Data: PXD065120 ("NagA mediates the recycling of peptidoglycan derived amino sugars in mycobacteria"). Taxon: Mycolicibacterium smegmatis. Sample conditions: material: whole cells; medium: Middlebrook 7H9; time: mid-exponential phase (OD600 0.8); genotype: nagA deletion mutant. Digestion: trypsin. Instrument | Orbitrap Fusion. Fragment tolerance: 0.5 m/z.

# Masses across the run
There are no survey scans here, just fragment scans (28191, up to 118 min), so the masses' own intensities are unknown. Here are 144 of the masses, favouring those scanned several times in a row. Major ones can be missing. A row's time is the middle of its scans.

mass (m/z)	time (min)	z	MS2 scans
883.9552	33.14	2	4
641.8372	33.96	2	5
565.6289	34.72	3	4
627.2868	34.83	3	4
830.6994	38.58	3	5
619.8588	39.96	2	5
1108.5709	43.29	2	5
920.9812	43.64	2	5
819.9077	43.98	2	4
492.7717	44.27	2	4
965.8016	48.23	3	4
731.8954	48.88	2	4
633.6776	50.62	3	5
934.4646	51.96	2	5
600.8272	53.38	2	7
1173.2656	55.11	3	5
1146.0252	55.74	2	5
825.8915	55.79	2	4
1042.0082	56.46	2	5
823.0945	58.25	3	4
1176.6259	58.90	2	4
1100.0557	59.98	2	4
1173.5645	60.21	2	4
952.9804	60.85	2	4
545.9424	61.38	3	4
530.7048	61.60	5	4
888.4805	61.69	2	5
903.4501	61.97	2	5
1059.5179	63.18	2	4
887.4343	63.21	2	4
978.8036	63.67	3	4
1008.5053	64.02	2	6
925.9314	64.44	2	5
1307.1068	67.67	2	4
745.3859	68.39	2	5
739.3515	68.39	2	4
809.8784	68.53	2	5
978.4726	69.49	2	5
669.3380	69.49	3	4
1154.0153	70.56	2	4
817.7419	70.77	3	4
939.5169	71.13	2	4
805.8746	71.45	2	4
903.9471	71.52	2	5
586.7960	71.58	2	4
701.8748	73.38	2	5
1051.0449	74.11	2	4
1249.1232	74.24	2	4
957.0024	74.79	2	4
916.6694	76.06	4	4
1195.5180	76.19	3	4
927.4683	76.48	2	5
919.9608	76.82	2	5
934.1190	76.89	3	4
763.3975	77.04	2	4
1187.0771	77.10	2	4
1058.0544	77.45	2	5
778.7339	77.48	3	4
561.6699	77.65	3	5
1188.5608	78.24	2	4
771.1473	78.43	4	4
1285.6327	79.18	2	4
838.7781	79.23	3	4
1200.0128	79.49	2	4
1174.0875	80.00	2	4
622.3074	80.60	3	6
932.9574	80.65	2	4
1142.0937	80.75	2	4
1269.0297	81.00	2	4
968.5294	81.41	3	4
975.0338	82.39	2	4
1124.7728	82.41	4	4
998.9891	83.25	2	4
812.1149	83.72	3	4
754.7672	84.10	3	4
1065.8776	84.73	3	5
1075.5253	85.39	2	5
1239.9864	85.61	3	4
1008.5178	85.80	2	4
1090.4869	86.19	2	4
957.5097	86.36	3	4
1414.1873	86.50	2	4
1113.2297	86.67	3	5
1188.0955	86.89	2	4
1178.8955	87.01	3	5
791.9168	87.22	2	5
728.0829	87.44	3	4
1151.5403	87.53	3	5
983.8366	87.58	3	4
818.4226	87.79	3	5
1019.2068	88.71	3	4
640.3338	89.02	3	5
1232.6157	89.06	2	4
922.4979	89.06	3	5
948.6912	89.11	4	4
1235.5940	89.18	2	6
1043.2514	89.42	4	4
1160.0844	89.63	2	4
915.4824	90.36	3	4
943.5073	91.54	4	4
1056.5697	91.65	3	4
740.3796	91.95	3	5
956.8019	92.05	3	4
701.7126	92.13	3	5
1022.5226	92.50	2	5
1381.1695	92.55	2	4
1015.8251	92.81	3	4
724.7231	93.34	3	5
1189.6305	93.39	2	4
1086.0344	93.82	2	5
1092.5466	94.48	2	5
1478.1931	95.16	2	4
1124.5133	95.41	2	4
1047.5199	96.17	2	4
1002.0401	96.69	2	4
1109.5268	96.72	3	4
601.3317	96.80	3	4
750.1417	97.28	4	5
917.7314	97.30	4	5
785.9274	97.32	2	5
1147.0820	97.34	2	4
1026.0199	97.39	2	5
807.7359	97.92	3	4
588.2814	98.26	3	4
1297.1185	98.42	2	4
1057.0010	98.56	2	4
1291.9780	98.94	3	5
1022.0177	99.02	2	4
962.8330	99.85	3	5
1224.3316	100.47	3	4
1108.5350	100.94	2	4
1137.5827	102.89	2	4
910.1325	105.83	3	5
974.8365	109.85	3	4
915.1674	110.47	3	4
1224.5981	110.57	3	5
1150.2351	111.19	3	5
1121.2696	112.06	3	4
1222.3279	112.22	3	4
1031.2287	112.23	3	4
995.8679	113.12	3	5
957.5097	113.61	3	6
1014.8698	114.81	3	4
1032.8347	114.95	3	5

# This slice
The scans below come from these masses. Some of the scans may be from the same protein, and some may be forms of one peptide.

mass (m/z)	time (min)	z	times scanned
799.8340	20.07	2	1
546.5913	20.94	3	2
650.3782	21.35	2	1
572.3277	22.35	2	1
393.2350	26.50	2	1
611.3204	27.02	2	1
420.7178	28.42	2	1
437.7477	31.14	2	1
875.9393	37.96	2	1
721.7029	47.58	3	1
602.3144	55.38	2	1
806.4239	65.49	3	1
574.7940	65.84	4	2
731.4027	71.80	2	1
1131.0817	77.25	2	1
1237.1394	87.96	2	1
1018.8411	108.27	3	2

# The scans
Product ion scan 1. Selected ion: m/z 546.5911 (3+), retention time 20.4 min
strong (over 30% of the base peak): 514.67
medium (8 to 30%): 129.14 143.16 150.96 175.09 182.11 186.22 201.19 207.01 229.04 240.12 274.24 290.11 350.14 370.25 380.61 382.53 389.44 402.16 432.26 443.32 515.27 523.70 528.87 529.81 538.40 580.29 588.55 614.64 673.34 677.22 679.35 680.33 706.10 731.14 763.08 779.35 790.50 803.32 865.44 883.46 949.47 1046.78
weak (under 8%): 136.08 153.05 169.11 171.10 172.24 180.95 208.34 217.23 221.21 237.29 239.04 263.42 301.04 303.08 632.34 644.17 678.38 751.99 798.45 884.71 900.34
Interpreted peaks: y9-18^2+ = 514.67; y4 = 432.26; y6-18 = 679.35; y9^2+ = 523.70; y13^2+ = 763.08; y1 = 175.09; b2 = 229.04; y6-18 M+1 = 680.33; y8 = 883.46; a2 = 201.19; y10^2+ = 588.55; Y immonium = 136.08
Rank 1: IDM[Oxidation]SEYGEKHSVAR, 99%
From: Chaperone protein ClpB (clpB, I7G296)

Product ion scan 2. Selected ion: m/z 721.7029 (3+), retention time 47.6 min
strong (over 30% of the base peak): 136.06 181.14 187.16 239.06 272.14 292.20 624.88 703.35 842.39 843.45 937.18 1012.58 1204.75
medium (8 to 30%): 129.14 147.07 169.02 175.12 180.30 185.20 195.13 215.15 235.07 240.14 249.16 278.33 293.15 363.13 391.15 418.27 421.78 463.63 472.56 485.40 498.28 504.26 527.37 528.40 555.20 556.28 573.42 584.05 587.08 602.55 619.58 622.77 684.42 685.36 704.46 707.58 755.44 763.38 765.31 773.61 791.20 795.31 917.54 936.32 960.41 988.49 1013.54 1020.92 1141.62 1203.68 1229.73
Interpreted peaks: Y immonium = 136.06; b2 = 292.20; y3^2+ = 181.14; y18^3+ = 624.88; y10 = 1012.58; y8 = 842.39; y6 = 684.42; y4 = 418.27; y10 M+1 = 1013.54; y5^2+ = 278.33; y7 = 755.44; y1 = 175.12; y11 = 1141.62; y8^2+ = 421.78; y15^2+ = 791.20
Rank 1: YQPGHVLNLEGISAEHGVSR, 99%
From: GntR-family protein transcriptional regulator (MSMEG_0454, A0QPM9)

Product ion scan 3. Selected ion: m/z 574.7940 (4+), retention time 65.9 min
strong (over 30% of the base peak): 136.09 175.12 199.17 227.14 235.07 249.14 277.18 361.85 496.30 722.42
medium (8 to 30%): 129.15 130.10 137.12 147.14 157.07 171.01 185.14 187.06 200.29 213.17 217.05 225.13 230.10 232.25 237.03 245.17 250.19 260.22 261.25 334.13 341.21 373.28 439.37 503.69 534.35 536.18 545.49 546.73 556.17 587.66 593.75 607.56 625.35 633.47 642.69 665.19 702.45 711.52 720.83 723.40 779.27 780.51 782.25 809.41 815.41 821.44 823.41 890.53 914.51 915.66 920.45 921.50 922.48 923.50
Interpreted peaks: Y immonium = 136.09; y6 = 722.42; a2 = 249.14; y6^2+ = 361.85; y4 = 496.30; y1 = 175.12; b2 = 277.18; y6 M+1 = 723.40; y5 = 625.35; y7 = 823.41
Rank 1: YLEPFAHTVGVMQTPEALHR, 99%
From: Adenosine deaminase (add, A0QT14)

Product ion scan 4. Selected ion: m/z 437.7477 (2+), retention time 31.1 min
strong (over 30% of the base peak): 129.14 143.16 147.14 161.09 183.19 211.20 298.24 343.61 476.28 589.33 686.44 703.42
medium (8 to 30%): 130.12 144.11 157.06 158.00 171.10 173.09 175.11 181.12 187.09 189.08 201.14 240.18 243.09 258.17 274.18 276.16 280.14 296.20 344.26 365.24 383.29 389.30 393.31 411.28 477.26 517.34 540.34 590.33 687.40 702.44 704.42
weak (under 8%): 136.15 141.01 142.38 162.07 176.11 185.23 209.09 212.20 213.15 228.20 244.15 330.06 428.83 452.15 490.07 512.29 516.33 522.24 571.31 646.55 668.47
Interpreted peaks: y4 = 476.28; y6 = 686.44; a2 = 161.09; y5 = 589.33; y1 = 147.14; y6^2+ = 343.61; y1-18 = 129.14; b2 = 189.08; a3 or y2-18 = 258.17; y2 = 276.16; y3 = 389.30; b2-18 = 171.10; y6 M+1 = 687.40; y4 M+1 = 477.26; y5 M+1 = 590.33; precursor-18^2+ = 428.83; y6-18 = 668.47
Rank 1: STPLSLEK, 99%
From: Adenosine deaminase (add, A0QT14)

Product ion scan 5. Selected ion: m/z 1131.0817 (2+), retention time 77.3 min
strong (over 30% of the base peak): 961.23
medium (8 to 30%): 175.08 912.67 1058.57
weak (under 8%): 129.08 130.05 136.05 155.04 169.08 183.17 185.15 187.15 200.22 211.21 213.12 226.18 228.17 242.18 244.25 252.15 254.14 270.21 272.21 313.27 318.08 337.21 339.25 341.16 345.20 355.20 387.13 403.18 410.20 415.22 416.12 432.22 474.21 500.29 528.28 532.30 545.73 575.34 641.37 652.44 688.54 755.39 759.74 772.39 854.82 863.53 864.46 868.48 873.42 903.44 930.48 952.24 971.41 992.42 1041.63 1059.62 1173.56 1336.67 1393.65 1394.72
Interpreted peaks: y18^2+ = 961.23; y17^2+ = 912.67; y1 = 175.08; y10 = 1058.57; b3 = 270.21; a2 = 185.15; y13 = 1393.65; b2 = 213.12; y11 = 1173.56; y9 = 930.48; a4 = 313.27; y5 = 575.34; y13 M+1 = 1394.72; b4 = 341.16; b3-18 = 252.15; y3 = 345.20; b8 = 755.39; y12 = 1336.67; y10 M+1 = 1059.62; Y immonium = 136.05; y8 = 873.42; y4 = 474.21; a3 = 242.18; b9 = 868.48
Rank 1: LVGAPPGYIGYDQGGQLTEAVR, 99%
From: Chaperone protein ClpB (clpB, I7G296)

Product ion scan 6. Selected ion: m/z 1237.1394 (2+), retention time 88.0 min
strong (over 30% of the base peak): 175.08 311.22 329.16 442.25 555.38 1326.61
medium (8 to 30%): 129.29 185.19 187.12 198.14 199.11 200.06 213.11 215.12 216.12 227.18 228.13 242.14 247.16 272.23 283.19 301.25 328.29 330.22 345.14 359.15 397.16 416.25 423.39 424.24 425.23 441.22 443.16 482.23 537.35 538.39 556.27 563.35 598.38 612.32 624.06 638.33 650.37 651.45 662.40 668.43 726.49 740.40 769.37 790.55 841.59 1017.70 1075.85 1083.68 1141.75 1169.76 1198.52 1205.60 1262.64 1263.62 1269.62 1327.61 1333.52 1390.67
Interpreted peaks: b4 = 442.25; b3 = 329.16; y1 = 175.08; b5 = 555.38; b3-18 = 311.22; y14 = 1390.67; y4 = 416.25; b5-18 = 537.35; y7 = 790.55; y5 = 563.35; b2 = 216.12; b4 M+1 = 443.16; y12 = 1262.64; y11 = 1205.60; b2-17 = 199.11; b6-17 = 651.45; a3 = 301.25; b10 = 1083.68; b6 = 668.43; b7 = 769.37; b2-18 = 198.14; y6 = 662.40; y13 = 1333.52; y3 = 345.14; b6-18 = 650.37; b5 M+1 = 556.27; y12 M+1 = 1263.62
Rank 1: NTILILTSNLGAGGNEDQVM[Oxidation]AAVR, 99%
From: Chaperone protein ClpB (clpB, I7G296)

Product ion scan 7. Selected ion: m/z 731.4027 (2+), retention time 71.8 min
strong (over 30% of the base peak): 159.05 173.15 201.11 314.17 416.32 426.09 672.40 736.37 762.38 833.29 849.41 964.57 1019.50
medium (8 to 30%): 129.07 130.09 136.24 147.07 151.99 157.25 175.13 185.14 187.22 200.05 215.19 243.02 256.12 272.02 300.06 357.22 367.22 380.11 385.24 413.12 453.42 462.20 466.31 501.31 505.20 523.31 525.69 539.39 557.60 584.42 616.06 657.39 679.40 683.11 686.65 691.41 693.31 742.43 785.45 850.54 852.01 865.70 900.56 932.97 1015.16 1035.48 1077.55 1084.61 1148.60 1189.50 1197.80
Interpreted peaks: a2 = 173.15; b2 = 201.11; y9 = 849.41; y9-18^2+ = 416.32; y10 = 964.57; y8 = 736.37; b3 = 314.17; b4-18 = 367.22; y1 = 147.07; y1-18 = 129.07; y12 = 1148.60; b4 = 385.24; a4 = 357.22; y9 M+1 = 850.54; y11^2+ = 539.39; y11 = 1077.55; y7 = 679.40; y2-18 = 200.05
Rank 1: TVIALDLGSM[Oxidation]VAGAK, 99%
From: Chaperone protein ClpB (clpB, I7G296)

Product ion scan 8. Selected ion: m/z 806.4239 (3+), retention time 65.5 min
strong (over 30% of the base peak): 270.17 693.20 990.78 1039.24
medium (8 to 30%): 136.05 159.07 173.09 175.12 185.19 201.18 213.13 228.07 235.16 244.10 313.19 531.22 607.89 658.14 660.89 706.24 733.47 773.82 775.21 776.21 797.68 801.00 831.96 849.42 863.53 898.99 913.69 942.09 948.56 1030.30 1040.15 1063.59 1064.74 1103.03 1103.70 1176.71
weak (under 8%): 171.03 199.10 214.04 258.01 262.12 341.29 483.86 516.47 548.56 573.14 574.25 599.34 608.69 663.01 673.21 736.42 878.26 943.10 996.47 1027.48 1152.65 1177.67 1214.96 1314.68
Relative to scan 5, the neutral mass is about 156.10 Da heavier. The peaks in common include that scan's b2, b3, b4 and y1. Moved by the same mass, divided by the ion's charge: that scan's y17^2+ to 990.78 (y18^2+ here), y18^2+ to 1039.24 (y19^2+ here).
Interpreted peaks: y19^2+ = 1039.24; y19^3+ = 693.20; y18^2+ = 990.78; b3 = 270.17; y1 = 175.12; a2 = 185.19; y21^2+ = 1103.03; y18^3+ = 660.89; y14^2+ = 775.21; b2 = 213.13; y17^2+ = 942.09; y2-18 or a4 = 313.19; y11^2+ = 607.89; y15^2+ = 831.96; y16^2+ = 913.69; Y immonium = 136.05; b13-17 = 1314.68; b4 = 341.29; y22^2+ = 1152.65
Rank 1: LVGAPPGYIGYDQGGQLTEAVRR, 99%
From: Chaperone protein ClpB (clpB, I7G296)

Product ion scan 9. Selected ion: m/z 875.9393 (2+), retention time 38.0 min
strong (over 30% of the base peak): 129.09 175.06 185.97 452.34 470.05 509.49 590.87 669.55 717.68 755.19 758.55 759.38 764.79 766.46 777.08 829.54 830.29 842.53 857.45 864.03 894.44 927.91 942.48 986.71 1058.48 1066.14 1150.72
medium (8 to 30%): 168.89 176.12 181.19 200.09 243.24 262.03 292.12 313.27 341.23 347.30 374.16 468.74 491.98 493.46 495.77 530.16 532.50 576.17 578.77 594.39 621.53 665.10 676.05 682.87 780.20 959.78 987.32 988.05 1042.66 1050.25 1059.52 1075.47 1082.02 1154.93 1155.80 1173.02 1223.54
Interpreted peaks: y1 = 175.06; y14^2+ = 755.19; y2 = 262.03; b2 = 243.24; y11 = 1223.54
Rank 1: EIATLM[Oxidation]DTPIGTVMSR, 85%
From: RNA polymerase sigma factor (MSMEG_0573, A0QPZ7)

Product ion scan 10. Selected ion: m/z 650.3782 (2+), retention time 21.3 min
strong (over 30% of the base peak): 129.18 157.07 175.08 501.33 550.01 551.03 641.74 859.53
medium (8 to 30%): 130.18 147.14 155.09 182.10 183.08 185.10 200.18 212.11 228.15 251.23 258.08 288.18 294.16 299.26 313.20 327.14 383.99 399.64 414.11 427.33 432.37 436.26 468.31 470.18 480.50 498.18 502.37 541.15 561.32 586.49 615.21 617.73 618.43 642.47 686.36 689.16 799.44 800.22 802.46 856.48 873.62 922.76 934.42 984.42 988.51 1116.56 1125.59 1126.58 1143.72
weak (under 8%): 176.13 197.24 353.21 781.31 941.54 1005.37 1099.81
Interpreted peaks: precursor-18^2+ = 641.74; y1 = 175.08; y1-18 = 157.07; y4 = 501.33; b11 = 1125.59; y11^2+ = 586.49; y7 = 802.46; b11 M+1 = 1126.58; b8 = 799.44; b3 = 299.26; y8 = 873.62; y6-17 = 686.36; b2-18 = 182.10; y2-18 = 313.20; y8-17 = 856.48; b5 = 498.18; b2 = 200.18; y4 M+1 = 502.37; b4 = 427.33; b8-18 = 781.31; a10 = 941.54
Rank 1: KAVQAVSDAVRR, 99%
From: Chaperone protein ClpB (clpB, I7G296)

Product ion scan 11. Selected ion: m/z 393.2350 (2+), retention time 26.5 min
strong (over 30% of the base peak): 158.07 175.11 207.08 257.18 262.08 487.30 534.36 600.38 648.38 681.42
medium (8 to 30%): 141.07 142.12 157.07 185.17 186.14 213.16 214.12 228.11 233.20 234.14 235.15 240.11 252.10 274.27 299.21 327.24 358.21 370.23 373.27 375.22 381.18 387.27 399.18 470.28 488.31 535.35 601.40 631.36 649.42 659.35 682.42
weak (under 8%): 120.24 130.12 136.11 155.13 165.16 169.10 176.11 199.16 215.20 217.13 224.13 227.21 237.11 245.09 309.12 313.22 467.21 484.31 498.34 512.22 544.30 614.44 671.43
Interpreted peaks: y1 = 175.11; a2 = 158.07; y4 = 487.30; y2-17 = 257.18; y5 = 600.38; b2 = 186.14; y2 = 274.27; y4-17 = 470.28; y1-18 = 157.07; y4 M+1 = 488.31; y5 M+1 = 601.40; y3 = 373.27; b3 = 299.21; b2-17 = 169.10; b5 = 512.22; y6 = 671.43; a5 = 484.31
Rank 1: NAINVVR, 99%
From: Chaperone protein ClpB (clpB, I7G296)

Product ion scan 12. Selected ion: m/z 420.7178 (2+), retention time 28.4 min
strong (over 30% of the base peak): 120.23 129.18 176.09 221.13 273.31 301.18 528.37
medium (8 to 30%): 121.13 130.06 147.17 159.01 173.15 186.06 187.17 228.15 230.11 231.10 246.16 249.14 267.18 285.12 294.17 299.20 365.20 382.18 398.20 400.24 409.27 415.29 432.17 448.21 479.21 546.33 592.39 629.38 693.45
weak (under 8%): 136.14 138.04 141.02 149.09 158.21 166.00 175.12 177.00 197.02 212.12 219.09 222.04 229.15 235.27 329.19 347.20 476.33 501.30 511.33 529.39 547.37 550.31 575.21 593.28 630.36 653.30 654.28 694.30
Interpreted peaks: a2 = 221.13; y1-18 = 129.18; y1 = 147.17; y4 = 479.21; y2 = 294.17; y3 = 365.20; y6 = 693.45; y5 = 592.39; b2 = 249.14; y5 M+1 = 593.28; y5-17 = 575.21; b4 = 476.33
Rank 1: FTINAM[Oxidation]K, 99%
From: Adenosine deaminase (add, A0QT14)

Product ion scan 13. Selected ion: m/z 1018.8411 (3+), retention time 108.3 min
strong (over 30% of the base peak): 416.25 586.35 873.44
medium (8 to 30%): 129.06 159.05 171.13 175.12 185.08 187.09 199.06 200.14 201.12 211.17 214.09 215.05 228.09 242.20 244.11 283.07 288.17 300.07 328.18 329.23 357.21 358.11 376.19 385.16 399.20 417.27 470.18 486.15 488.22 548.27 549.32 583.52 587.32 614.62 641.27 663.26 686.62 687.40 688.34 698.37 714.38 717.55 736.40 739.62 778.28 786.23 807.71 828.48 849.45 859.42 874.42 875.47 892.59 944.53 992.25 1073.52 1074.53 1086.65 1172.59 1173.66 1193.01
Interpreted peaks: y4 = 416.25; y6 = 586.35; y8 = 873.44; y9 = 944.53; y10 = 1073.52; y4 M+1 = 417.27; y7 = 687.40; b16^2+ = 892.59; y8 M+1 = 874.42; y10 M+1 = 1074.53; y11 = 1172.59; y1 = 175.12; y11 M+1 = 1173.66; b3 = 357.21; b2 = 244.11; y6 M+1 = 587.32; b4-18 = 470.18; b9 = 1086.65; b4 = 488.22; y4-17 = 399.20; W immonium = 159.05
Rank 1: ENLMLKEEVGPDDIAEVVEAWTGIPSGR, 99%
From: Chaperone protein ClpB (clpB, I7G296)

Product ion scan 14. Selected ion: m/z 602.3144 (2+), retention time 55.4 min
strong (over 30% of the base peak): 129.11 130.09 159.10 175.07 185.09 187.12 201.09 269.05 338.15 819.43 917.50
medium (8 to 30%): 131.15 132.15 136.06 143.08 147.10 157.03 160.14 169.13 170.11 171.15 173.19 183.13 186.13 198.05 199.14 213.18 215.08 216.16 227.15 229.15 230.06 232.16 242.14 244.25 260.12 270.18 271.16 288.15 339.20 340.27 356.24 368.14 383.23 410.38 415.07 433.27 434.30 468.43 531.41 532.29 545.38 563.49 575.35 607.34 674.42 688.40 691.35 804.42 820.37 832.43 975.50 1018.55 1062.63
Interpreted peaks: y1 = 175.07; a2 = 201.09; y2 = 288.15; y5 = 575.35; y9 = 975.50; y1-18 = 157.03; y6 = 688.40; b2 = 229.15
Rank 1: EVASELAESLR, 90%
From: DUF3710 domain-containing protein (MSMEG_2766, A0QW09)

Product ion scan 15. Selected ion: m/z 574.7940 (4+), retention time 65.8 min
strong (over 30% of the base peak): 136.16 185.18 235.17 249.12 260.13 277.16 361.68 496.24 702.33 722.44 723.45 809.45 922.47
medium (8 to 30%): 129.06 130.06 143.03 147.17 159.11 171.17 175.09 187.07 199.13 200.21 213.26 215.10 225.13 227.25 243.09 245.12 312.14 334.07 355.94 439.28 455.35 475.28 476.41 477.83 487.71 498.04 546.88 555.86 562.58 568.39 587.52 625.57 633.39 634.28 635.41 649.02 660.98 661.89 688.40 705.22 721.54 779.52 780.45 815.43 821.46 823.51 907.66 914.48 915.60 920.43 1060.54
The same precursor as scan 3 and at about the same time. Shared peaks include scan 3's b2, y1, y4, y6 and y7.
Interpreted peaks: Y immonium = 136.16; y6 = 722.44; a2 = 249.12; b2 = 277.16; y6 M+1 = 723.45; y4 = 496.24; y1 = 175.09; y3^2+ = 213.26; a4 = 475.28; y2 = 312.14; y7 = 823.51
Rank 1: YLEPFAHTVGVMQTPEALHR, 99%
From: Adenosine deaminase (add, A0QT14)

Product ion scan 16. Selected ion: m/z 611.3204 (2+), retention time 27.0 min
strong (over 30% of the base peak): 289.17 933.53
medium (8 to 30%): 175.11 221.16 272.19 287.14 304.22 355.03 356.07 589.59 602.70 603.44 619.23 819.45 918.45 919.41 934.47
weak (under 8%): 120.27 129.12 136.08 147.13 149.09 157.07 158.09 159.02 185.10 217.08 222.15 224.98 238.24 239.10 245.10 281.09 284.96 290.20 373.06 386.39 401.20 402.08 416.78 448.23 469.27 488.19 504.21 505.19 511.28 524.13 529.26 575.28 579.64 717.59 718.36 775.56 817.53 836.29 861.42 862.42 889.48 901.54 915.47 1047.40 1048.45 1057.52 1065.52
Interpreted peaks: y2 = 289.17; b8 = 933.53; b2-17 = 287.14; y2-17 = 272.19; b8 M+1 = 934.47; y8 = 918.45; y1 = 175.11; b2 = 304.22; y7 = 819.45; b5 = 603.44; y5 = 619.23; y8 M+1 = 919.41; y6 = 718.36; y1-17 = 158.09; y8-17 = 901.54; y4 = 505.19; y4-17 = 488.19; b4 = 504.21; b8-18 = 915.47; y9-17 = 1057.52; y1-18 = 157.07
Rank 1: FRVTVNTDNR, 99%
From: Adenosine deaminase (add, A0QT14)

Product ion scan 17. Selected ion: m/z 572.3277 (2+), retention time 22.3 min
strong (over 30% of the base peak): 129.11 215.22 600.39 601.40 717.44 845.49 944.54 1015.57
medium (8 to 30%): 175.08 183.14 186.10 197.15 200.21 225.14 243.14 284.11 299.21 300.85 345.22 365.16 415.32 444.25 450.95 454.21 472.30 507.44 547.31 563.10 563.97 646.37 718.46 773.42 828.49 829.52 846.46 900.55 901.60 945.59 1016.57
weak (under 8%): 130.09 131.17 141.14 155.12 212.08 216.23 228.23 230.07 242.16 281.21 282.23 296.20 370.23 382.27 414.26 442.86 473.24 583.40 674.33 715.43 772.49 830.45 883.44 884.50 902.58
Compared with scan 10, this peptide measures about 156.10 Da lighter. Shared peaks include that scan's b2, b3 and y1. Moved by the same mass: scan 10's y4 to 345.22 (y3 here), y7 to 646.37 (y6 here), y8 to 717.44 (y7 here).
Interpreted peaks: y7 = 717.44; y10 = 1015.57; y9 = 944.54; y8 = 845.49; y6 = 646.37; y3 = 345.22; y1 = 175.08; b3 = 299.21; y5 = 547.31; b2 = 200.21; b2-17 = 183.14; y10 M+1 = 1016.57; y9 M+1 = 945.59; y8 M+1 = 846.46; y7 M+1 = 718.46; b3-18 = 281.21; y8-18^2+ = 414.26
Rank 1: KAVQAVSDAVR, 99%
From: Chaperone protein ClpB (clpB, I7G296)

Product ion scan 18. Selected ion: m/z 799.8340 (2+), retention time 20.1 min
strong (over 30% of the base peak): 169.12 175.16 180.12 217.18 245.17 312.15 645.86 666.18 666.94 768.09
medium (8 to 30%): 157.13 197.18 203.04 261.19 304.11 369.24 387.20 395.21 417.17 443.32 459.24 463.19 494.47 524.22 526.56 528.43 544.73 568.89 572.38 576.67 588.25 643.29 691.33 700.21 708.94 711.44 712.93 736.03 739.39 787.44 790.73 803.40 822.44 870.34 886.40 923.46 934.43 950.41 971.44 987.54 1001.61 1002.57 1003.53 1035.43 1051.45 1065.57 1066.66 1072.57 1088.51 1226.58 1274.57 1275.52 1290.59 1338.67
Interpreted peaks: y1 = 175.16; y2 = 312.15; y5 = 700.21; b2 = 261.19; y3 = 443.32; y11 = 1338.67; y6 = 787.44; y4 = 572.38; b4 = 463.19; precursor-18^2+ = 790.73; y7 = 934.43; y8 = 1035.43; y9^2+ = 568.89; y1-18 = 157.13
Rank 1: LM[Oxidation]SDTTM[Oxidation]SQEMHR, 90% / LM[Oxidation]SDTTMSQEM[Oxidation]HR, 5%
These differ only in where the modification sits.
From: Adenosine deaminase (add, A0QT14)

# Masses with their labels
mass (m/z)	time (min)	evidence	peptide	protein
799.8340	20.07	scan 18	LM[Oxidation]SDTTM[Oxidation]SQEMHR (site uncertain)	add
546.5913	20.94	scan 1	IDM[Oxidation]SEYGEKHSVAR	clpB
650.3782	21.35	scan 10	KAVQAVSDAVRR	clpB
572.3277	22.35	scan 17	KAVQAVSDAVR	clpB
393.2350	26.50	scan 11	NAINVVR	clpB
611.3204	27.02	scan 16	FRVTVNTDNR	add
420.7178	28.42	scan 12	FTINAM[Oxidation]K	add
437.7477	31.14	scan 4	STPLSLEK	add
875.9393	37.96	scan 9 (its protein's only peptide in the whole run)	EIATLM[Oxidation]DTPIGTVMSR	RNA polymerase sigma factor (A0QPZ7) (rests on one peptide)
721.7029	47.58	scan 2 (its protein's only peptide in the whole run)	YQPGHVLNLEGISAEHGVSR	GntR-family protein transcriptional regulator (A0QPM9) (rests on one peptide)
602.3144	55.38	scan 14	EVASELAESLR	DUF3710 domain-containing protein (A0QW09)
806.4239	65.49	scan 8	LVGAPPGYIGYDQGGQLTEAVRR	clpB
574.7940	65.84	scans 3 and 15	YLEPFAHTVGVMQTPEALHR	add
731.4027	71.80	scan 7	TVIALDLGSM[Oxidation]VAGAK	clpB
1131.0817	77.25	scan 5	LVGAPPGYIGYDQGGQLTEAVR	clpB
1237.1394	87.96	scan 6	NTILILTSNLGAGGNEDQVM[Oxidation]AAVR	clpB
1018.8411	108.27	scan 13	ENLMLKEEVGPDDIAEVVEAWTGIPSGR	clpB

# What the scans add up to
- Scans 1, 5, 6, 7, 8, 10, 11, 13 and 17: 9 peptides of Chaperone protein ClpB (clpB, I7G296). These scans cover residues 236-250, 468-474, 525-552, 577-588, 634-670 and 713-736 of its 848 residues.
- Scans 3, 4, 12, 15, 16 and 18: 5 peptides of Adenosine deaminase (add, A0QT14). These scans cover residues 6-13, 71-90, 297-319 and 334-340 of its 366 residues.